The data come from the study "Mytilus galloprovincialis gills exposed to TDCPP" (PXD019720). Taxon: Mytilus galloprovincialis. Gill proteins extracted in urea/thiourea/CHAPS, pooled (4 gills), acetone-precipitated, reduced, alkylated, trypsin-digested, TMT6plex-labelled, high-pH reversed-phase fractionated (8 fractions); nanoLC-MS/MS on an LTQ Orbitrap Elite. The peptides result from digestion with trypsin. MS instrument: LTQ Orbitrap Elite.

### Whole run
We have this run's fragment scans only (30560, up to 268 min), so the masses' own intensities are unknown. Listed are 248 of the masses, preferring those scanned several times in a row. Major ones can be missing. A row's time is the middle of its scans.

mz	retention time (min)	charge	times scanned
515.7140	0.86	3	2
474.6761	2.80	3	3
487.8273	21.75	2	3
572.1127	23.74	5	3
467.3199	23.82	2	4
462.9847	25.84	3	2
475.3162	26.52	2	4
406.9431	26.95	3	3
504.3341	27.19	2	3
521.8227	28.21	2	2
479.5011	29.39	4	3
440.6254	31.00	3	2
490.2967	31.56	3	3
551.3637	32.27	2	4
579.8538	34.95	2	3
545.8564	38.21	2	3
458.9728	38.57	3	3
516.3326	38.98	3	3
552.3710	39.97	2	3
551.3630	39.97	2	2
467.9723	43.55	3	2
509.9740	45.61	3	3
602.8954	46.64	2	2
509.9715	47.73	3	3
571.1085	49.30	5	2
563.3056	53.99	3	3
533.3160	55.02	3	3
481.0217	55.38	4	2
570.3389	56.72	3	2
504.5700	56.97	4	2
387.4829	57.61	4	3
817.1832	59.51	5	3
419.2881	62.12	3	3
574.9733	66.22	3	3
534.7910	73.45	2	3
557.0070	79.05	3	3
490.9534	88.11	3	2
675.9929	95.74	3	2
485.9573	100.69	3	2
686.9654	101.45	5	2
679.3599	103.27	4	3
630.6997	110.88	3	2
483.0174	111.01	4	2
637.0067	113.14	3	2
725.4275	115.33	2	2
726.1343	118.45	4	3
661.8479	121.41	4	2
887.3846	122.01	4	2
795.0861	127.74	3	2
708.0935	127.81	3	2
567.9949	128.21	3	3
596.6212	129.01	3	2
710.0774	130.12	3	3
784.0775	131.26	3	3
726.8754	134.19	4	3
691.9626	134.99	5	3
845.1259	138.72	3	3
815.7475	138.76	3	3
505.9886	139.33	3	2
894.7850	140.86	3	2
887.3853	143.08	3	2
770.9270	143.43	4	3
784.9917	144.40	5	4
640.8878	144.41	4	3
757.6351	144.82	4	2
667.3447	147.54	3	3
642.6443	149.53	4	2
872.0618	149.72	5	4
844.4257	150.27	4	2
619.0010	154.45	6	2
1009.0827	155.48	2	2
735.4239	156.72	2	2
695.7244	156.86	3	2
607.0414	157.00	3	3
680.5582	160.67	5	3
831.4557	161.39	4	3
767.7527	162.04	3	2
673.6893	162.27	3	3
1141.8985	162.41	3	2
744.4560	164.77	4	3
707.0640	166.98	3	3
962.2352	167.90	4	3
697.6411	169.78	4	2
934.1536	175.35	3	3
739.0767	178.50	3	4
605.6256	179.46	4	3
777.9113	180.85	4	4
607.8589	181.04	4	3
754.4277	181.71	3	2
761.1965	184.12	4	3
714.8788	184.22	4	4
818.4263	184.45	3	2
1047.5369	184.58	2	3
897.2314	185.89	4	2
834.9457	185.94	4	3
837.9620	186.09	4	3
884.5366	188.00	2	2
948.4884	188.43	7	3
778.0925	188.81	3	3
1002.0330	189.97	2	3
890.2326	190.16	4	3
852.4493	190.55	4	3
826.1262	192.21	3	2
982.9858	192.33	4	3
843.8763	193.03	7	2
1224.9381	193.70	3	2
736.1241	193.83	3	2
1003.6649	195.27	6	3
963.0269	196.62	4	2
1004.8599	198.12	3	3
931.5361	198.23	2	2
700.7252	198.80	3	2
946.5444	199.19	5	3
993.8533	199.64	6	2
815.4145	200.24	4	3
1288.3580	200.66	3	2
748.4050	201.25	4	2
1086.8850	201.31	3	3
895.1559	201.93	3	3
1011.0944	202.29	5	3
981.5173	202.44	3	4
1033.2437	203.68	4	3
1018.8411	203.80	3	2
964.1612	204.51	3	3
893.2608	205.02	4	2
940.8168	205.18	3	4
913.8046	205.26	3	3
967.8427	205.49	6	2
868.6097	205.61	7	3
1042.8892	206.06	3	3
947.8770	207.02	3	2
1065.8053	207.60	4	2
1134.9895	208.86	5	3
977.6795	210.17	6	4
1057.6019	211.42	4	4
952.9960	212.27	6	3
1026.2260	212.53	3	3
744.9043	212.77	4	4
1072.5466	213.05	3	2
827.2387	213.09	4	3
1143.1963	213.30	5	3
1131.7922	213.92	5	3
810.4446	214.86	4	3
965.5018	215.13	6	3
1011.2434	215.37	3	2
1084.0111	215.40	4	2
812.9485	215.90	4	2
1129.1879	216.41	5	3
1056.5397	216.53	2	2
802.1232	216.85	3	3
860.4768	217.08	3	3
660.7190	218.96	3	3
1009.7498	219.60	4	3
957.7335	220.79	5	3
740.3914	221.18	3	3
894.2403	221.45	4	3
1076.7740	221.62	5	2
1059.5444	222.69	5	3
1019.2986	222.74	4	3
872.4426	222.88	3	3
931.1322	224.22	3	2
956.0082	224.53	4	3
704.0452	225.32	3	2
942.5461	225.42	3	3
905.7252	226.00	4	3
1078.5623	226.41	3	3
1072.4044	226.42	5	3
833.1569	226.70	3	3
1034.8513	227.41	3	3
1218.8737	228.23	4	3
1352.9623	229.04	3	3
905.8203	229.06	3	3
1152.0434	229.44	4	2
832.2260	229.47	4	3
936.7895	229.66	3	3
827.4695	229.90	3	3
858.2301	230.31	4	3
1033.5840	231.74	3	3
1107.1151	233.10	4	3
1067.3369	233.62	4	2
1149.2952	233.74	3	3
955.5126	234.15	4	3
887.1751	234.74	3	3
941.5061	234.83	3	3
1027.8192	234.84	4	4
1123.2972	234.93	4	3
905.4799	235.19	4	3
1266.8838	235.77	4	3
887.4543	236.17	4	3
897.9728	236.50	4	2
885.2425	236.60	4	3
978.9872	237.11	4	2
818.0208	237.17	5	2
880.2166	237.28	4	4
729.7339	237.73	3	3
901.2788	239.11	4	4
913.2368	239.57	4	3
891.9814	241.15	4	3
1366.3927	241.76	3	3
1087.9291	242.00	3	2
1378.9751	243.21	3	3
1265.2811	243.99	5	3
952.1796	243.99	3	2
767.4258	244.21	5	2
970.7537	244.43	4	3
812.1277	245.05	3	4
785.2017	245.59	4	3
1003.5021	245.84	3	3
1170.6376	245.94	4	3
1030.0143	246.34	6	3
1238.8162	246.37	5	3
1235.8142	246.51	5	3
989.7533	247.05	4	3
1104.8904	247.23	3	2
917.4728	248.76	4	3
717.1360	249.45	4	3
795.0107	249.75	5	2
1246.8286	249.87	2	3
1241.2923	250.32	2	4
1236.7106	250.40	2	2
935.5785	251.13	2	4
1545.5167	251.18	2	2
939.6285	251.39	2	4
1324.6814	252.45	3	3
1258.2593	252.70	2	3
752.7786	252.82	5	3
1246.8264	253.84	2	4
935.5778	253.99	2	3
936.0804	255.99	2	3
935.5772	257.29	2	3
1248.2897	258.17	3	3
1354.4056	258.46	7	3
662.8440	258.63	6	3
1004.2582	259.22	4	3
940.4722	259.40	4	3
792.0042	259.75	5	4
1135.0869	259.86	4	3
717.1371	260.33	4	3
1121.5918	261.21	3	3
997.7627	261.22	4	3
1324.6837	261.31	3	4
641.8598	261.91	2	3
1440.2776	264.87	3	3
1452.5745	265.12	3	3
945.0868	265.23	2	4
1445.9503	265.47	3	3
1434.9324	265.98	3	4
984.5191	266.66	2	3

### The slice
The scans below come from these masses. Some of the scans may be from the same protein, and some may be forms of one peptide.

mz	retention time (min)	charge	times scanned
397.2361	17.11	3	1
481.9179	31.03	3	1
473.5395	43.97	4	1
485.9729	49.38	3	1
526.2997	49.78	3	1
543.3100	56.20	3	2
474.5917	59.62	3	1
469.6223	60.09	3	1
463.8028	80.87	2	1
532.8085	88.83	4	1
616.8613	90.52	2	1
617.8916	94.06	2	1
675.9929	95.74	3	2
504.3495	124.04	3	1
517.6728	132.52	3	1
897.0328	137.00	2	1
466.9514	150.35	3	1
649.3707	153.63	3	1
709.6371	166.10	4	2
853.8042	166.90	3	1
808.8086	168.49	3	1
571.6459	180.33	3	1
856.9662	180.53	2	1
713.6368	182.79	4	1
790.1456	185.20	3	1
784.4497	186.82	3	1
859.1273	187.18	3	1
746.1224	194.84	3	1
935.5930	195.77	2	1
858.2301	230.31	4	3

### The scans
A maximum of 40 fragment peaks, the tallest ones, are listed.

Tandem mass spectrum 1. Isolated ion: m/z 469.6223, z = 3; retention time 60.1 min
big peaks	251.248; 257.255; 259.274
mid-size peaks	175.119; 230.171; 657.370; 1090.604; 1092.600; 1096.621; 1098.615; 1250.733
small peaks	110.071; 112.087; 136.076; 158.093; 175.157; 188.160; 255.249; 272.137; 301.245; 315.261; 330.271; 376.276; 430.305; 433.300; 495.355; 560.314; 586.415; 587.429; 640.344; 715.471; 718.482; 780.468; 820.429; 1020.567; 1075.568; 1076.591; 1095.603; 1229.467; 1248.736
Best hit: (tmt)-K(tmt)YPSIANR (very likely)
From: dynamin GTPase (MGAL_10B053602, A0A8B6CT47)
Assigned peaks:
- 175.119: y1
- 560.314: y5
- 657.370: y6
- 820.429: y7
- 587.429: b1
- 158.093: y1-NH3
- 272.137: y2-NH3
- 640.344: y6-NH3
- 112.087: immonium R-NH3
- 136.076: immonium Y
- 230.171: intact tag

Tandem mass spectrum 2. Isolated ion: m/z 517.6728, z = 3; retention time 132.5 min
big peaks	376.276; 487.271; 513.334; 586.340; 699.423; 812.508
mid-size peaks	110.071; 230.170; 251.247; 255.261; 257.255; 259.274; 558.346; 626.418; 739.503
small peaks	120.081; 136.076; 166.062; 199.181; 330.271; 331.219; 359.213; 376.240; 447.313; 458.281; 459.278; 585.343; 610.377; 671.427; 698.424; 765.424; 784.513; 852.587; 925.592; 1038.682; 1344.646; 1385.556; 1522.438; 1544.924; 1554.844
Best hit: (tmt)-EQVILLLHK(tmt) (near certain)
From: CS domain-containing protein (MGAL_10B017520, A0A8B6E1I5)
Assigned peaks:
- 376.276: y1
- 513.334: y2
- 626.418: y3
- 739.503: y4
- 852.587: y5
- 359.213: b1
- 487.271: b2
- 586.340: b3
- 699.423: b4
- 812.508: b5
- 925.592: b6
- 1038.682: b7
- 331.219: a1
- 459.278: a2
- 558.346: a3
- 671.427: a4
- 784.513: a5
- 110.071: immonium H
- 230.170: intact tag

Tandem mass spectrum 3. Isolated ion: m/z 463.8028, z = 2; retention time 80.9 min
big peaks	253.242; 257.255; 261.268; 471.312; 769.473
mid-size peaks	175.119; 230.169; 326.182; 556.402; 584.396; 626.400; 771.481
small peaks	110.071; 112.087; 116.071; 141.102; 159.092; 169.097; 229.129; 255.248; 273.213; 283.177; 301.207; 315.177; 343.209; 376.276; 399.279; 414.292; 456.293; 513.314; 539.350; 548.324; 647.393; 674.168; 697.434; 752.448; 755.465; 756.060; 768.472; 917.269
Best hit: (tmt)-AIGLPAR (toss-up); (tmt)-ALGIPAR (toss-up)
I/L variants: identical fragment masses.
From: Transglutaminase 1 (MGAL_10B017019, A0A8B6CK43)
Assigned peaks, taking the likeliest candidate:
- 175.119: y1
- 343.209: y3
- 456.293: y4
- 513.314: y5
- 626.400: y6
- 301.207: b1
- 414.292: b2
- 471.312: b3
- 584.396: b4
- 229.129: y2-NH3
- 326.182: y3-NH3
- 273.213: a1
- 556.402: a4
- 112.087: immonium R-NH3
- 230.169: intact tag

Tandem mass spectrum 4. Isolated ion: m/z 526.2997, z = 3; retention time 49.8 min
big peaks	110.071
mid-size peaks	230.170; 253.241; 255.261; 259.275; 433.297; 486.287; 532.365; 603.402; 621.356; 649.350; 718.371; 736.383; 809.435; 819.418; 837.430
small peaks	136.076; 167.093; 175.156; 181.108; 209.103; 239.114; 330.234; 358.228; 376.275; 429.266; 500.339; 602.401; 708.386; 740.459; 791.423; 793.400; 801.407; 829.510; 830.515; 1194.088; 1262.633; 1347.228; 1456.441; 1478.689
Best hit: (tmt)-QAGYSTHAVGK(tmt) (near certain)
From: Arylsulfatase B (MGAL_10B003048, A0A8B6HDV2)
Assigned peaks:
- 376.275: y1
- 433.297: y2
- 532.365: y3
- 603.402: y4
- 740.459: y5
- 358.228: b1
- 429.266: b2
- 486.287: b3
- 649.350: b4
- 736.383: b5
- 837.430: b6
- 718.371: b5-H2O
- 819.418: b6-H2O
- 330.234: a1
- 621.356: a4
- 708.386: a5
- 809.435: a6
- 181.108: internal HA-CO
- 209.103: internal HA
- 239.114: internal TH
- 110.071: immonium H
- 136.076: immonium Y
- 230.170: intact tag

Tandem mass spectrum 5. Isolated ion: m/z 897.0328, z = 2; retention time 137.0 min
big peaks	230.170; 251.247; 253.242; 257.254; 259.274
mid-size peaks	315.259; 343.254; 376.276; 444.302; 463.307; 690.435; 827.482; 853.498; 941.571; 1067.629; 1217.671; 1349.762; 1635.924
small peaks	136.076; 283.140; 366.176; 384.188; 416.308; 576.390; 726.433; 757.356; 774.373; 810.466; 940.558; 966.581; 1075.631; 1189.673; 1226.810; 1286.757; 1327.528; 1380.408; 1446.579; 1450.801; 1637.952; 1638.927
Best hit: (tmt)-LTPGQTLYNISK(tmt) (near certain)
From: Nucleoside phosphorylase domain-containing protein (MGAL_10B038876, A0A8B6CR65)
Assigned peaks:
- 376.276: y1
- 463.307: y2
- 576.390: y3
- 690.435: y4
- 853.498: y5
- 966.581: y6
- 1067.629: y7
- 1349.762: y10
- 1450.801: y11
- 343.254: b1
- 444.302: b2
- 726.433: b5
- 827.482: b6
- 940.558: b7
- 1217.671: b9
- 315.259: a1
- 416.308: a2
- 1189.673: a9
- 283.140: internal PGQ
- 384.188: internal TPGQ
- 136.076: immonium Y
- 230.170: intact tag

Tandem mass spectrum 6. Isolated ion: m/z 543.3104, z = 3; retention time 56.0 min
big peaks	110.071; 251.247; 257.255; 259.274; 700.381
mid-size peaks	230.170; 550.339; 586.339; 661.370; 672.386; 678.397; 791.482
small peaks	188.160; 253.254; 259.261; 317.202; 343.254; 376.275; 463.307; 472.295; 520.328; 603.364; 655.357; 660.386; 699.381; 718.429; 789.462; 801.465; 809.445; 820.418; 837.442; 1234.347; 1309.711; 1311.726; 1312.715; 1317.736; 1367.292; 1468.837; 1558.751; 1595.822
Best hit: (tmt)-LENNHLQSSK(tmt) (near certain)
From: Golgin subfamily B member 1 (MGAL_10B045670, A0A8B6HSS0)
Assigned peaks:
- 376.275: y1
- 463.307: y2
- 550.339: y3
- 678.397: y4
- 791.482: y5
- 343.254: b1
- 472.295: b2
- 586.339: b3
- 700.381: b4
- 837.442: b5
- 660.386: y4-H2O
- 661.370: y4-NH3
- 820.418: b5-NH3
- 672.386: a4
- 809.445: a5
- 110.071: immonium H
- 230.170: intact tag

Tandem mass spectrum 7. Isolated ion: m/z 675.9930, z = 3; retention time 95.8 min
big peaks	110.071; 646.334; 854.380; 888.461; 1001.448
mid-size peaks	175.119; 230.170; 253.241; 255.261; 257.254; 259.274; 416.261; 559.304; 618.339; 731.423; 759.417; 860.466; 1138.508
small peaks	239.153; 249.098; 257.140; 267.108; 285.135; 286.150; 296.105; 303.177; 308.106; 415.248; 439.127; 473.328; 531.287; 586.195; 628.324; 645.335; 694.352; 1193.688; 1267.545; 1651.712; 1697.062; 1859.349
Best hit: (tmt)-GQSGSIEHFC(cam)YDIQR (near certain)
From: a variant or close relative of Transglutaminase 1 (MGAL_10B017019, A0A8B6CK43)
Assigned peaks:
- 175.119: y1
- 303.177: y2
- 416.261: y3
- 531.287: y4
- 694.352: y5
- 854.380: y6
- 1001.448: y7
- 1138.508: y8
- 1267.545: y9
- 415.248: b2
- 559.304: b4
- 646.334: b5
- 759.417: b6
- 888.461: b7
- 286.150: y2-NH3
- 257.140: y4-H2O(2+)
- 628.324: b5-H2O
- 618.339: a5
- 731.423: a6
- 860.466: a7
- 249.098: internal EH-H2O
- 267.108: internal EH
- 285.135: internal HF
- 308.106: internal FC(cam)
- 439.127: internal C(cam)YD
- 586.195: internal FC(cam)YD
- 110.071: immonium H
- 230.170: intact tag

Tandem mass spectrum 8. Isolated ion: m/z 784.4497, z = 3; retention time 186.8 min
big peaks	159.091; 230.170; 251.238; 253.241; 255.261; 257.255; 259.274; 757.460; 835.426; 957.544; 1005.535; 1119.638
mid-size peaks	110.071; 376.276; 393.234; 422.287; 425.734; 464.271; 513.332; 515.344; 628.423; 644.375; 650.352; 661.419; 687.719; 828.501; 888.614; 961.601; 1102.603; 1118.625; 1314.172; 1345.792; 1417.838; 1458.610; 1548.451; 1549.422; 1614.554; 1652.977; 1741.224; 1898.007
Best hit: (tmt)-YAWQGVALLPFVDEK(tmt)R as its M+1 isotope (near certain)
From: 5'-3' exoribonuclease (MGAL_10B029655, A0A8B6HRC5)
Assigned peaks:
- 661.419: y3
- 1119.638: y7
- 1345.792: y9
- 393.234: b1
- 464.271: b2
- 650.352: b3
- 835.426: b5
- 1005.535: b7
- 1118.625: b8
- 515.344: y2-NH3
- 1102.603: y7-NH3
- 159.091: immonium W
- 230.170: intact tag

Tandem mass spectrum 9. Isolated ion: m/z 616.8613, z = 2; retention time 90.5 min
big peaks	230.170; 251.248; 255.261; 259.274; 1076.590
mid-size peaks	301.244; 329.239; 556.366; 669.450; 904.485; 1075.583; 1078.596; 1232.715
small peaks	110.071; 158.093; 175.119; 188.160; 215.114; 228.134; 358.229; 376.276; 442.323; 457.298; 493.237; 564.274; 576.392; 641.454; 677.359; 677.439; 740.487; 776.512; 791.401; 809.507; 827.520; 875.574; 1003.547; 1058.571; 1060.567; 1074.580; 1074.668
Best hit: (tmt)-VLNIASSSGR (near certain)
From: Uncharacterized protein (MGAL_10B062018, A0A8B6DP87)
Assigned peaks:
- 175.119: y1
- 493.237: y5
- 564.274: y6
- 677.359: y7
- 791.401: y8
- 904.485: y9
- 329.239: b1
- 442.323: b2
- 556.366: b3
- 669.450: b4
- 740.487: b5
- 827.520: b6
- 158.093: y1-NH3
- 215.114: y2-NH3
- 809.507: b6-H2O
- 301.244: a1
- 641.454: a4
- 1232.715: parent
- 230.170: intact tag

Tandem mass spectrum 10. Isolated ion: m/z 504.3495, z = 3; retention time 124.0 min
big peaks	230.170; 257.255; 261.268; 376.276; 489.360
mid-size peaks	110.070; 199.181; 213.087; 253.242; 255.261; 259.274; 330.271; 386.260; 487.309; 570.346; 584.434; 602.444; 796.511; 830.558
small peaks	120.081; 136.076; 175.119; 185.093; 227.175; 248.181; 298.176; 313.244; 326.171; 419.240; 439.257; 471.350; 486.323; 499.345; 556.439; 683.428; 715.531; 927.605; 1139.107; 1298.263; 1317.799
Best hit: LLK(tmt)PDILIK(tmt) (near certain)
From: Transglutaminase 1 (MGAL_10B017019, A0A8B6CK43)
Assigned peaks:
- 376.276: y1
- 489.360: y2
- 602.444: y3
- 715.531: y4
- 830.558: y5
- 927.605: y6
- 227.175: b2
- 584.434: b3
- 796.511: b5
- 471.350: y2-H2O
- 199.181: a2
- 556.439: a3
- 326.171: internal PDI
- 439.257: internal PDIL
- 570.346: internal K(tmt)PD
- 683.428: internal LK(tmt)PD
- 230.170: intact tag

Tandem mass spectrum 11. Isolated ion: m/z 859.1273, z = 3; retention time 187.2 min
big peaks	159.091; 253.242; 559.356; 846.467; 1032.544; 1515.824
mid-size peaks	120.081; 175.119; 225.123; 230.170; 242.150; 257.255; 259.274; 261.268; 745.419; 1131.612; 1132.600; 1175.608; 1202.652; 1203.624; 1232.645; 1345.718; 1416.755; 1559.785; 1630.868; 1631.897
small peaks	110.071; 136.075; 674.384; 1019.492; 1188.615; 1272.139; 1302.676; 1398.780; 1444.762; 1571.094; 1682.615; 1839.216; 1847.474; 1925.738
Best hit: LQSFSEPRPAFLAVWTADTVALR (very likely)
From: C1q domain-containing protein (MGAL_10B072756, A0A8B6D0S5)
Assigned peaks:
- 175.119: y1
- 559.356: y5
- 674.384: y6
- 745.419: y7
- 846.467: y8
- 1032.544: y9
- 1131.612: y10
- 1202.652: y11
- 242.150: b2
- 1444.762: b13
- 1515.824: y14-H2O
- 225.123: b2-NH3
- 1416.755: a13
- 120.081: immonium F
- 159.091: immonium W

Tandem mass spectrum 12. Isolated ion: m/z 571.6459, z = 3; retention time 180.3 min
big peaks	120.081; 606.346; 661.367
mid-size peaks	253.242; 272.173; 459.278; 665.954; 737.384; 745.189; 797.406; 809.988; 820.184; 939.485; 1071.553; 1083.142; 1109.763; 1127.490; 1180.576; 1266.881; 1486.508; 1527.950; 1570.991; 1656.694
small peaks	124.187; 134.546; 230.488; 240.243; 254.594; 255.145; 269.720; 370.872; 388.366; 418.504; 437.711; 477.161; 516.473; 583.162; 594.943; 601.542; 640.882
Best hit: (tmt)-QTFMTTIEFLPR (near certain)
From: Transglutaminase 1 (MGAL_10B017019, A0A8B6CK43)
Assigned peaks:
- 272.173: y2
- 661.367: y5
- 459.278: b2
- 606.346: b3
- 737.384: b4
- 939.485: b6
- 255.145: y2-NH3
- 120.081: immonium F

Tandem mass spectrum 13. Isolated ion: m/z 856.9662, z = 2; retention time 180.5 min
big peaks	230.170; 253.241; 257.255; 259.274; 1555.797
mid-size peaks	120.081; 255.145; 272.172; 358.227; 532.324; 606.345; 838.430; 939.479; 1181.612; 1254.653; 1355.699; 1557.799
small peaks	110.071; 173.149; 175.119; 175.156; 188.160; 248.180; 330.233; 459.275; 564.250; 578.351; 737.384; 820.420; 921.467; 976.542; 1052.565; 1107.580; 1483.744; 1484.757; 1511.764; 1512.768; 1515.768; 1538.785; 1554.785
The same neutral mass as scan 12, at another charge and at about the same time. Recurring here: that scan's b2, b3, b4, b6 and y2.
Best hit: (tmt)-QTFMTTIEFLPR (near certain)
From: Transglutaminase 1 (MGAL_10B017019, A0A8B6CK43)
Assigned peaks:
- 175.119: y1
- 272.172: y2
- 532.324: y4
- 976.542: y8
- 1107.580: y9
- 1254.653: y10
- 1355.699: y11
- 358.227: b1
- 459.275: b2
- 606.345: b3
- 737.384: b4
- 838.430: b5
- 939.479: b6
- 1052.565: b7
- 1181.612: b8
- 255.145: y2-NH3
- 820.420: b5-H2O
- 921.467: b6-H2O
- 330.233: a1
- 578.351: a3
- 120.081: immonium F
- 230.170: intact tag

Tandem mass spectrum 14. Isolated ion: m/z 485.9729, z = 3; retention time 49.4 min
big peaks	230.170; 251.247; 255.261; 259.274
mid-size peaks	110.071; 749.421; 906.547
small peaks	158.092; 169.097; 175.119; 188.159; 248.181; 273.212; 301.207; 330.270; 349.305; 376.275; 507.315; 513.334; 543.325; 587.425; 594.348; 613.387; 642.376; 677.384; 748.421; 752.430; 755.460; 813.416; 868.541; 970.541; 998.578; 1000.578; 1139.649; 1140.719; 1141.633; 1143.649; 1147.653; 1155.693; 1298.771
Best hit: (tmt)-APASK(tmt)PAVTR (very likely)
From: Regulatory factor X 1/2/3 (MGAL_10B092563, A0A8B6H902)
Assigned peaks:
- 175.119: y1
- 543.325: y5
- 1155.693: y9
- 301.207: b1
- 158.092: y1-NH3
- 273.212: a1
- 230.170: intact tag

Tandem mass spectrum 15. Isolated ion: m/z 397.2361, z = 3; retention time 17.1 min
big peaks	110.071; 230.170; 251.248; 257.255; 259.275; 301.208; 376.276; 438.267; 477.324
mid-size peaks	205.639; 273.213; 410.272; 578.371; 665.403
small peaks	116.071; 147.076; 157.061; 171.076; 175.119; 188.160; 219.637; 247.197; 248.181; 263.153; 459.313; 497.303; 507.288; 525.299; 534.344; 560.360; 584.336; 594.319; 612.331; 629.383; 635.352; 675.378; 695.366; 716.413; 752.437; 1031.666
Best hit: (tmt)-AHSSTTK(tmt) (near certain)
From: Syntaxin-7 (MGAL_10B058403, A0A8B6EA65)
Assigned peaks:
- 376.276: y1
- 477.324: y2
- 578.371: y3
- 665.403: y4
- 752.437: y5
- 301.208: b1
- 438.267: b2
- 219.637: b2(2+)
- 525.299: b3
- 263.153: b3(2+)
- 612.331: b4
- 459.313: y2-H2O
- 560.360: y3-H2O
- 507.288: b3-H2O
- 594.319: b4-H2O
- 695.366: b5-H2O
- 273.213: a1
- 410.272: a2
- 497.303: a3
- 584.336: a4
- 110.071: immonium H
- 230.170: intact tag

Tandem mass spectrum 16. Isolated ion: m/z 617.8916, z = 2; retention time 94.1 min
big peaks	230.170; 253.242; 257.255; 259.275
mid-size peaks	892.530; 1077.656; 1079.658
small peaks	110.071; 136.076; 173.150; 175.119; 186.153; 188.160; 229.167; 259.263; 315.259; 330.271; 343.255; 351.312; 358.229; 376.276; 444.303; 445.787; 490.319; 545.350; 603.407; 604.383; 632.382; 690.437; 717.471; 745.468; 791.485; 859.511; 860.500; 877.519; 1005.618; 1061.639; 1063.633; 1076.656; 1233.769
Best hit: (tmt)-LTTSLNK(tmt) (near certain)
From: Golgin subfamily B member 1 (MGAL_10B045670, A0A8B6HSS0)
Assigned peaks:
- 376.276: y1
- 490.319: y2
- 603.407: y3
- 690.437: y4
- 791.485: y5
- 892.530: y6
- 343.255: b1
- 444.303: b2
- 545.350: b3
- 632.382: b4
- 745.468: b5
- 859.511: b6
- 315.259: a1
- 717.471: a5
- 230.170: intact tag

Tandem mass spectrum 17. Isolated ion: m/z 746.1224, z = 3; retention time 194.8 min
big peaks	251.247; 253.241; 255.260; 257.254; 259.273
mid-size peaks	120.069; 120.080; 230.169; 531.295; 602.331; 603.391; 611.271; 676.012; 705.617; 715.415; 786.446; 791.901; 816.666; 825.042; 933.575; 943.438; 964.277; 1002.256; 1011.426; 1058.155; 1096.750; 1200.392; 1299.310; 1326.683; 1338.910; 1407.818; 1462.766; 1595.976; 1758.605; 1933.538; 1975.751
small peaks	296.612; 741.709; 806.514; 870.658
Best hit: (tmt)-SVDALATFIK(tmt)DQIK(tmt) (very likely)
From: Endoplasmic reticulum resident protein 44 (MGAL_10B003642, A0A8B6H228)
Assigned peaks:
- 531.295: b3
- 602.331: b4
- 715.415: b5
- 786.446: b6
- 120.080: immonium F
- 230.169: intact tag

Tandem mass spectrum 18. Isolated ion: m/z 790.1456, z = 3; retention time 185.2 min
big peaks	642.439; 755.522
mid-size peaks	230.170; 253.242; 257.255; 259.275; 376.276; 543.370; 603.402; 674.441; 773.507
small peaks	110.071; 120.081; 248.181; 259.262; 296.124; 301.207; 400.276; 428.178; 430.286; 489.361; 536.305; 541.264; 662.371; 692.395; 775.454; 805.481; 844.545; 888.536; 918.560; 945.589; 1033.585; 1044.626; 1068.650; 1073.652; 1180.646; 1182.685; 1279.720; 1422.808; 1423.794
Best hit: (tmt)-TVLVIPSENLQTAVANIK(tmt) (near certain)
From: Protein BCCIP homolog (MGAL_10B076697, A0A8B6EEX1)
Assigned peaks:
- 376.276: y1
- 489.361: y2
- 603.402: y3
- 674.441: y4
- 773.507: y5
- 844.545: y6
- 945.589: y7
- 1073.652: y8
- 430.286: b2
- 543.370: b3
- 642.439: b4
- 755.522: b5
- 1068.650: b8
- 1182.685: b9
- 428.178: internal PSEN
- 541.264: internal PSENL
- 230.170: intact tag

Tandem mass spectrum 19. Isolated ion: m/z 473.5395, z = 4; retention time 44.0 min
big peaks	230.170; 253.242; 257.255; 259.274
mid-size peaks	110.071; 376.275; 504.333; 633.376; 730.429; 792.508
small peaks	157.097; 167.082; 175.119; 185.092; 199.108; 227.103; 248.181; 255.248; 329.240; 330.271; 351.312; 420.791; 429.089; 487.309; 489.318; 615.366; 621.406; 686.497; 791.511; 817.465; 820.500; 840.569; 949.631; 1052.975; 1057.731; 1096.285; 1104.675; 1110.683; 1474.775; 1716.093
Best hit: (tmt)-VK(tmt)PGHPSPEQK(tmt) (near certain)
From: F-box protein 16 (MGAL_10B044427, A0A8B6E1B1)
Assigned peaks:
- 376.275: y1
- 504.333: y2
- 633.376: y3
- 730.429: y4
- 817.465: y5
- 329.240: b1
- 686.497: b2
- 840.569: b4
- 420.791: b4(2+)
- 489.318: b5(2+)
- 487.309: y2-NH3
- 615.366: y3-H2O
- 110.071: immonium H
- 230.170: intact tag

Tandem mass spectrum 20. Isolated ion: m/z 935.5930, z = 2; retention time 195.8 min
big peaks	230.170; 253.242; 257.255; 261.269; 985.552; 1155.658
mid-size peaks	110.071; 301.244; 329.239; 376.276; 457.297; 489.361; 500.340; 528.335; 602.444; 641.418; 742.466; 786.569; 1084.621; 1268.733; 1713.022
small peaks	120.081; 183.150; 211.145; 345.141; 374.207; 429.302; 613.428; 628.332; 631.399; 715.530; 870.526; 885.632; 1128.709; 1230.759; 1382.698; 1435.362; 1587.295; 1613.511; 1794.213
Best hit: (tmt)-VQALTQDVALIIK(tmt) (near certain)
From: La-related protein 1 (MGAL_10B061998, A0A8B6CGM4)
Assigned peaks:
- 376.276: y1
- 489.361: y2
- 602.444: y3
- 715.530: y4
- 786.569: y5
- 885.632: y6
- 329.239: b1
- 457.297: b2
- 528.335: b3
- 641.418: b4
- 742.466: b5
- 870.526: b6
- 985.552: b7
- 1084.621: b8
- 1155.658: b9
- 1268.733: b10
- 301.244: a1
- 429.302: a2
- 500.340: a3
- 613.428: a4
- 345.141: internal TQD
- 230.170: intact tag

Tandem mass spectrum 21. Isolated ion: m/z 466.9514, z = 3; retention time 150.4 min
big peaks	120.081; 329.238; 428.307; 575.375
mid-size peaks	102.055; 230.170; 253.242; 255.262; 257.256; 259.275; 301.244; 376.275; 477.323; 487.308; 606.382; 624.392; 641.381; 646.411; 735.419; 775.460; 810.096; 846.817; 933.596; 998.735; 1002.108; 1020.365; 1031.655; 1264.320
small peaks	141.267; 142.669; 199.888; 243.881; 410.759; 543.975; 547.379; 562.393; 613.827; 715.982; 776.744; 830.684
Best hit: (tmt)-VVFAEFTK(tmt) (near certain)
From: High mobility group protein B1 (MGAL_10B077304, A0A8B6H1K1)
Assigned peaks:
- 376.275: y1
- 477.323: y2
- 624.392: y3
- 329.238: b1
- 428.307: b2
- 575.375: b3
- 646.411: b4
- 775.460: b5
- 606.382: y3-H2O
- 735.419: y4-H2O
- 301.244: a1
- 547.379: a3
- 102.055: immonium E
- 120.081: immonium F
- 230.170: intact tag

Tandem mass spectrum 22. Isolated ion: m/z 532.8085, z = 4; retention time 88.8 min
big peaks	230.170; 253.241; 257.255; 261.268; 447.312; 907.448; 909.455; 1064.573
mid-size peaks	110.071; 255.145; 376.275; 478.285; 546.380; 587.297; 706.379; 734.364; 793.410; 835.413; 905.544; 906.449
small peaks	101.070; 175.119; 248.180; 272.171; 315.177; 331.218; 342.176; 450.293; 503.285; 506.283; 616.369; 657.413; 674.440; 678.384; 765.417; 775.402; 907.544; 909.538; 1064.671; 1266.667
Best hit: (tmt)-K(tmt)DHGDWSVAQVAK(tmt) (very likely)
From: High mobility group protein B1 (MGAL_10B077304, A0A8B6H1K1)
Assigned peaks:
- 376.275: y1
- 447.312: y2
- 546.380: y3
- 674.440: y4
- 506.283: b5(2+)
- 657.413: y4-NH3
- 1266.667: b7-H2O
- 101.070: immonium Q
- 110.071: immonium H
- 230.170: intact tag
Further peaks fit a co-eluting peptide: (tmt)-TFPMSPR, charge 2, m/z 532.79; its peaks: y1 175.119, y2 272.171, b2 478.285, y5 587.297, b4 706.379, y6 734.364, b5 793.410

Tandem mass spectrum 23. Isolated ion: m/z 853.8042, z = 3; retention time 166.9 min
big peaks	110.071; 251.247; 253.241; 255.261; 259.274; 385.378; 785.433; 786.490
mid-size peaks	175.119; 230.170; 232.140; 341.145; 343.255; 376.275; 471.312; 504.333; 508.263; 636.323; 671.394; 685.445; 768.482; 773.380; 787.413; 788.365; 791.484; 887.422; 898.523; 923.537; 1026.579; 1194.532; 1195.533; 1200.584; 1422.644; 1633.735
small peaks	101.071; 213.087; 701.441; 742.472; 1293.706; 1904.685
Best hit: (tmt)-INVDNIQQLNQQMSSLQK(tmt) (very likely)
From: Golgin subfamily B member 1 (MGAL_10B045670, A0A8B6HSS0)
Assigned peaks:
- 376.275: y1
- 504.333: y2
- 791.484: y5
- 343.255: b1
- 671.394: b4
- 785.433: b5
- 898.523: b6
- 1026.579: b7
- 101.071: immonium Q
- 230.170: intact tag

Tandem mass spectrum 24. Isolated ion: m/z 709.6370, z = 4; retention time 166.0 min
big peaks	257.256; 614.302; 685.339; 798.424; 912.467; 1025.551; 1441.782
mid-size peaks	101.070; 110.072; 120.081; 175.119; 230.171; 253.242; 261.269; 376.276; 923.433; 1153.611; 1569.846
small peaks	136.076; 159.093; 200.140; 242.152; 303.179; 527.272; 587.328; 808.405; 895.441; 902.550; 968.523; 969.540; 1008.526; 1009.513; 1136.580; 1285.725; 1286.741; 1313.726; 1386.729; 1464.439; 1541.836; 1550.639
Best hit: (tmt)-EIDRLEQSIQQLQLNLASSHQR (near certain)
From: Golgin subfamily B member 1 (MGAL_10B045670, A0A8B6HSS0)
Assigned peaks:
- 175.119: y1
- 303.179: y2
- 527.272: y4
- 614.302: y5
- 685.339: y6
- 798.424: y7
- 912.467: y8
- 1025.551: y9
- 1153.611: y10
- 587.328: b3
- 1313.726: b9
- 1441.782: b10
- 1569.846: b11
- 895.441: y8-NH3
- 1008.526: y9-NH3
- 1136.580: y10-NH3
- 968.523: b6-NH3
- 242.152: internal IQ
- 101.070: immonium Q
- 110.072: immonium H
- 230.171: intact tag

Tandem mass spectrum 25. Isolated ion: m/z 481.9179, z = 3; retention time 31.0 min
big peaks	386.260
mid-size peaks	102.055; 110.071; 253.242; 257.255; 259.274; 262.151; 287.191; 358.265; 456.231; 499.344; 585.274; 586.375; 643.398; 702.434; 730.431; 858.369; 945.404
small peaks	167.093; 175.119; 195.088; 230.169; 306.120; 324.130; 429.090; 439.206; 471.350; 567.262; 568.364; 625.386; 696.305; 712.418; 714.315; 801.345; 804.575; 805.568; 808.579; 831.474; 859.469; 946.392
Best hit: (tmt)-GVISGSEEGHSR (near certain)
From: non-specific protein-tyrosine kinase (MGAL_10B044304, A0A8B6BS95)
Assigned peaks:
- 175.119: y1
- 262.151: y2
- 456.231: y4
- 585.274: y5
- 714.315: y6
- 801.345: y7
- 858.369: y8
- 945.404: y9
- 287.191: b1
- 386.260: b2
- 499.344: b3
- 586.375: b4
- 643.398: b5
- 730.431: b6
- 859.469: b7
- 439.206: y4-NH3
- 567.262: y5-H2O
- 696.305: y6-H2O
- 568.364: b4-H2O
- 625.386: b5-H2O
- 712.418: b6-H2O
- 358.265: a2
- 471.350: a3
- 702.434: a6
- 831.474: a7
- 167.093: internal GH-CO
- 195.088: internal GH
- 306.120: internal EGH-H2O
- 324.130: internal EGH
- 102.055: immonium E
- 110.071: immonium H
- 230.169: intact tag

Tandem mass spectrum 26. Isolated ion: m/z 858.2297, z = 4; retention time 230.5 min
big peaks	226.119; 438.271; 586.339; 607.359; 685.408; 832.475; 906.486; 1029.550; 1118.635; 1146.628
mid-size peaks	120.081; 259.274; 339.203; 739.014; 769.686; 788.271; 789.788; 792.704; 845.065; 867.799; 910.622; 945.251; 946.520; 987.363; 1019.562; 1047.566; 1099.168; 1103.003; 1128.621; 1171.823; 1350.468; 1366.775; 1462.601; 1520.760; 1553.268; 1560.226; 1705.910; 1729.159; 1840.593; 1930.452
Best hit: (tmt)-LQDVFNTVGSETIQLPQIVVIGNQSSGK(tmt) (very likely)
From: dynamin GTPase (MGAL_10B053602, A0A8B6CT47)
Assigned peaks:
- 607.359: y4
- 906.486: y7
- 1019.562: y8
- 1118.635: y9
- 586.339: b3
- 685.408: b4
- 832.475: b5
- 946.520: b6
- 1047.566: b7
- 1146.628: b8
- 1029.550: b7-H2O
- 1128.621: b8-H2O
- 226.119: internal PQ
- 339.203: internal QLP
- 438.271: internal PQIV
- 120.081: immonium F

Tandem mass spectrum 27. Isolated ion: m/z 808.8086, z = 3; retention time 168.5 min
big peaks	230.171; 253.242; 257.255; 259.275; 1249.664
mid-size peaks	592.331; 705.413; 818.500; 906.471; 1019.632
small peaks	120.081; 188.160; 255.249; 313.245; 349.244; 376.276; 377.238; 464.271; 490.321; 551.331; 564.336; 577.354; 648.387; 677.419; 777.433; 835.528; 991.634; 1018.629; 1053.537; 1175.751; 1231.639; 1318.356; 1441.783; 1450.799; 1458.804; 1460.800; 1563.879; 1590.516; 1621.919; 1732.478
Best hit: (tmt)-FSQILK(tmt)PVFEEASNK(tmt) (near certain)
From: Endoplasmic reticulum resident protein 44 (MGAL_10B003642, A0A8B6H228)
Assigned peaks:
- 376.276: y1
- 490.321: y2
- 577.354: y3
- 648.387: y4
- 777.433: y5
- 906.471: y6
- 1053.537: y7
- 1249.664: y9
- 377.238: b1
- 464.271: b2
- 592.331: b3
- 705.413: b4
- 818.500: b5
- 1175.751: b6
- 1231.639: y9-H2O
- 349.244: a1
- 564.336: a3
- 677.419: a4
- 120.081: immonium F
- 230.171: intact tag

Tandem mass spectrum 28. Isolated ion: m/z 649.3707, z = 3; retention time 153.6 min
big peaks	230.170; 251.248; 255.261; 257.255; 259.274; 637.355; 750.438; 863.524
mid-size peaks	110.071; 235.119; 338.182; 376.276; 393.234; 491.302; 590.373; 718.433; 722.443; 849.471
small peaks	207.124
Best hit: (tmt)-YPFILPHMQVDK(tmt) (near certain)
From: PUA domain protein (MGAL_10B037976, A0A8B6BM23)
Assigned peaks:
- 376.276: y1
- 491.302: y2
- 590.373: y3
- 718.433: y4
- 849.471: y5
- 393.234: b1
- 637.355: b3
- 750.438: b4
- 863.524: b5
- 722.443: a4
- 207.124: internal PH-CO
- 235.119: internal PH
- 110.071: immonium H
- 230.170: intact tag

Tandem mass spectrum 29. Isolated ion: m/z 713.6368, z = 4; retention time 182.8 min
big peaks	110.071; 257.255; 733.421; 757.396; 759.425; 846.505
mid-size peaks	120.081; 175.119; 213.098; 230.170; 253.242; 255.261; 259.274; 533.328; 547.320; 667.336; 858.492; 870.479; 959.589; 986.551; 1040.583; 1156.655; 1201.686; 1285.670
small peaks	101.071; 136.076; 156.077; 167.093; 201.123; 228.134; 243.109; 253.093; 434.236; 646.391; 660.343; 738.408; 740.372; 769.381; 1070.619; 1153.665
Best hit: (tmt)-LRDENSNLNHDINQLISVISTAR (very likely)
From: Golgin subfamily B member 1 (MGAL_10B045670, A0A8B6HSS0)
Assigned peaks:
- 175.119: y1
- 434.236: y4
- 547.320: y5
- 646.391: y6
- 733.421: y7
- 846.505: y8
- 959.589: y9
- 1201.686: y11
- 1285.670: b9
- 769.381: b11(2+)
- 1070.619: y10-NH3
- 101.071: immonium Q
- 110.071: immonium H
- 230.170: intact tag

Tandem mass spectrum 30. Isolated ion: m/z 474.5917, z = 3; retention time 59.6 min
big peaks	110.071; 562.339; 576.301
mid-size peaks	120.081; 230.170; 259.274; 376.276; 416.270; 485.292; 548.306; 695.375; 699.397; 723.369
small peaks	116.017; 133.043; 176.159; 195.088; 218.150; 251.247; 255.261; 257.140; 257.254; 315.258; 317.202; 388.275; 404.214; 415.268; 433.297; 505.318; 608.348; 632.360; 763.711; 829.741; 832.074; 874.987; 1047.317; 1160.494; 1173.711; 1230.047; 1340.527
Best hit: (tmt)-SVC(cam)FHGEK(tmt) (near certain)
From: Fibrinogen C-terminal domain-containing protein (MGAL_10B030264, A0A8B6HQ85)
Assigned peaks:
- 376.276: y1
- 505.318: y2
- 562.339: y3
- 699.397: y4
- 317.202: b1
- 416.270: b2
- 576.301: b3
- 723.369: b4
- 388.275: a2
- 548.306: a3
- 695.375: a4
- 195.088: internal HG
- 110.071: immonium H
- 120.081: immonium F
- 133.043: immonium C(cam)
- 230.170: intact tag

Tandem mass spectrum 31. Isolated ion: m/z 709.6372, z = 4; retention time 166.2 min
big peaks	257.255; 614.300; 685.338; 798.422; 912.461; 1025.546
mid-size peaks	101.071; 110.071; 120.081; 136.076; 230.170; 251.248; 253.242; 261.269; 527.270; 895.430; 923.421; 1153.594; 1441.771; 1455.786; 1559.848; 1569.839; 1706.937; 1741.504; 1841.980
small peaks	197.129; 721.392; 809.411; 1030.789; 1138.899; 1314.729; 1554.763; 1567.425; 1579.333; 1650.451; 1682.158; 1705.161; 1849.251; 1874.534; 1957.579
The same precursor as scan 24 and at about the same time. The peaks in common include that scan's b11, y4, y5, y6, y7, y8, y9 and y10.
Best hit: (tmt)-EIDRLEQSIQQLQLNLASSHQR (very likely)
From: Golgin subfamily B member 1 (MGAL_10B045670, A0A8B6HSS0)
Assigned peaks:
- 527.270: y4
- 614.300: y5
- 685.338: y6
- 798.422: y7
- 912.461: y8
- 1025.546: y9
- 1153.594: y10
- 1441.771: b10
- 721.392: b10(2+)
- 1569.839: b11
- 895.430: y8-NH3
- 101.071: immonium Q
- 110.071: immonium H
- 230.170: intact tag

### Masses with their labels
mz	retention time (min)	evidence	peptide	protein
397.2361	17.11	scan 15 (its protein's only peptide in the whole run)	(tmt)-AHSSTTK(tmt)	Syntaxin-7 (A0A8B6EA65) (rests on one peptide)
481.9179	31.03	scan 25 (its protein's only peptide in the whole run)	(tmt)-GVISGSEEGHSR	non-specific protein-tyrosine kinase (A0A8B6BS95) (rests on one peptide)
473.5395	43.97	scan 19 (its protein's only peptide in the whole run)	(tmt)-VK(tmt)PGHPSPEQK(tmt)	F-box protein 16 (A0A8B6E1B1) (rests on one peptide)
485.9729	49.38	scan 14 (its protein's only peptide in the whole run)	(tmt)-APASK(tmt)PAVTR	Regulatory factor X 1/2/3 (A0A8B6H902) (rests on one peptide)
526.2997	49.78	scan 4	(tmt)-QAGYSTHAVGK(tmt)	Arylsulfatase B (A0A8B6HDV2)
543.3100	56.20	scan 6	(tmt)-LENNHLQSSK(tmt)	Golgin subfamily B member 1 (A0A8B6HSS0)
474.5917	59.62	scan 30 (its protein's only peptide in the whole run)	(tmt)-SVC(cam)FHGEK(tmt)	Fibrinogen C-terminal domain-containing protein (A0A8B6HQ85) (rests on one peptide)
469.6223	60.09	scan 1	(tmt)-K(tmt)YPSIANR	dynamin GTPase (A0A8B6CT47)
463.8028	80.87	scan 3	(tmt)-AIGLPAR (I or L uncertain)	Transglutaminase 1 (A0A8B6CK43)
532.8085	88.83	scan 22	(tmt)-K(tmt)DHGDWSVAQVAK(tmt)	High mobility group protein B1 (A0A8B6H1K1)
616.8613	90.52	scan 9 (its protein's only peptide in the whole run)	(tmt)-VLNIASSSGR	Uncharacterized protein (A0A8B6DP87) (rests on one peptide)
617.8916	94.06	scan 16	(tmt)-LTTSLNK(tmt)	Golgin subfamily B member 1 (A0A8B6HSS0)
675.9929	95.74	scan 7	(tmt)-GQSGSIEHFC(cam)YDIQR	a variant or close relative of Transglutaminase 1 (A0A8B6CK43)
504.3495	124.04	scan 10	LLK(tmt)PDILIK(tmt)	Transglutaminase 1 (A0A8B6CK43)
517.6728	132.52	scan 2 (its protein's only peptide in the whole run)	(tmt)-EQVILLLHK(tmt)	CS domain-containing protein (A0A8B6E1I5) (rests on one peptide)
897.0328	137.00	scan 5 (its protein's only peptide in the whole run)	(tmt)-LTPGQTLYNISK(tmt)	Nucleoside phosphorylase domain-containing protein (A0A8B6CR65) (rests on one peptide)
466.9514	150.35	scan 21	(tmt)-VVFAEFTK(tmt)	High mobility group protein B1 (A0A8B6H1K1)
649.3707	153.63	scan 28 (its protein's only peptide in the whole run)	(tmt)-YPFILPHMQVDK(tmt)	PUA domain protein (A0A8B6BM23) (rests on one peptide)
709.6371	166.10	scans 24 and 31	(tmt)-EIDRLEQSIQQLQLNLASSHQR	Golgin subfamily B member 1 (A0A8B6HSS0)
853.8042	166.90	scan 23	(tmt)-INVDNIQQLNQQMSSLQK(tmt)	Golgin subfamily B member 1 (A0A8B6HSS0)
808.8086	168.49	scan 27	(tmt)-FSQILK(tmt)PVFEEASNK(tmt)	Endoplasmic reticulum resident protein 44 (A0A8B6H228)
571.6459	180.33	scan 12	(tmt)-QTFMTTIEFLPR	Transglutaminase 1 (A0A8B6CK43)
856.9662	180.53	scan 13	(tmt)-QTFMTTIEFLPR	Transglutaminase 1 (A0A8B6CK43)
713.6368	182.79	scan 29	(tmt)-LRDENSNLNHDINQLISVISTAR	Golgin subfamily B member 1 (A0A8B6HSS0)
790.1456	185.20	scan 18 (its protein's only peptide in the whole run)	(tmt)-TVLVIPSENLQTAVANIK(tmt)	Protein BCCIP homolog (A0A8B6EEX1) (rests on one peptide)
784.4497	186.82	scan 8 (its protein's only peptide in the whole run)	(tmt)-YAWQGVALLPFVDEK(tmt)R as its M+1 isotope	5'-3' exoribonuclease (A0A8B6HRC5) (rests on one peptide)
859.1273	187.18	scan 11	LQSFSEPRPAFLAVWTADTVALR	C1q domain-containing protein (A0A8B6D0S5)
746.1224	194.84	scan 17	(tmt)-SVDALATFIK(tmt)DQIK(tmt)	Endoplasmic reticulum resident protein 44 (A0A8B6H228)
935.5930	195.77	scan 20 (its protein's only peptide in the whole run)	(tmt)-VQALTQDVALIIK(tmt)	La-related protein 1 (A0A8B6CGM4) (rests on one peptide)
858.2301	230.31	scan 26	(tmt)-LQDVFNTVGSETIQLPQIVVIGNQSSGK(tmt)	dynamin GTPase (A0A8B6CT47)

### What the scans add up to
- Scans 1 and 26: 2 peptides of dynamin GTPase (MGAL_10B053602, A0A8B6CT47). These scans cover residues 11-38 and 274-281 of its 706 residues.
- Scans 3, 7, 10, 12 and 13: 4 peptides of Transglutaminase 1 (MGAL_10B017019, A0A8B6CK43) or of its close relatives.
- Scans 6, 16, 23, 24, 29 and 31: 5 peptides of Golgin subfamily B member 1 (MGAL_10B045670, A0A8B6HSS0). These scans cover residues 138-160, 512-518, 1452-1473, 1546-1555 and 2142-2159 of its 2281 residues.
- Scans 17 and 27: 2 peptides of Endoplasmic reticulum resident protein 44 (MGAL_10B003642, A0A8B6H228). These scans cover residues 59-73 and 127-140 of its 426 residues.
- Scans 21 and 22: 2 peptides of High mobility group protein B1 (MGAL_10B077304, A0A8B6H1K1). These scans cover residues 35-42 and 117-129 of its 205 residues.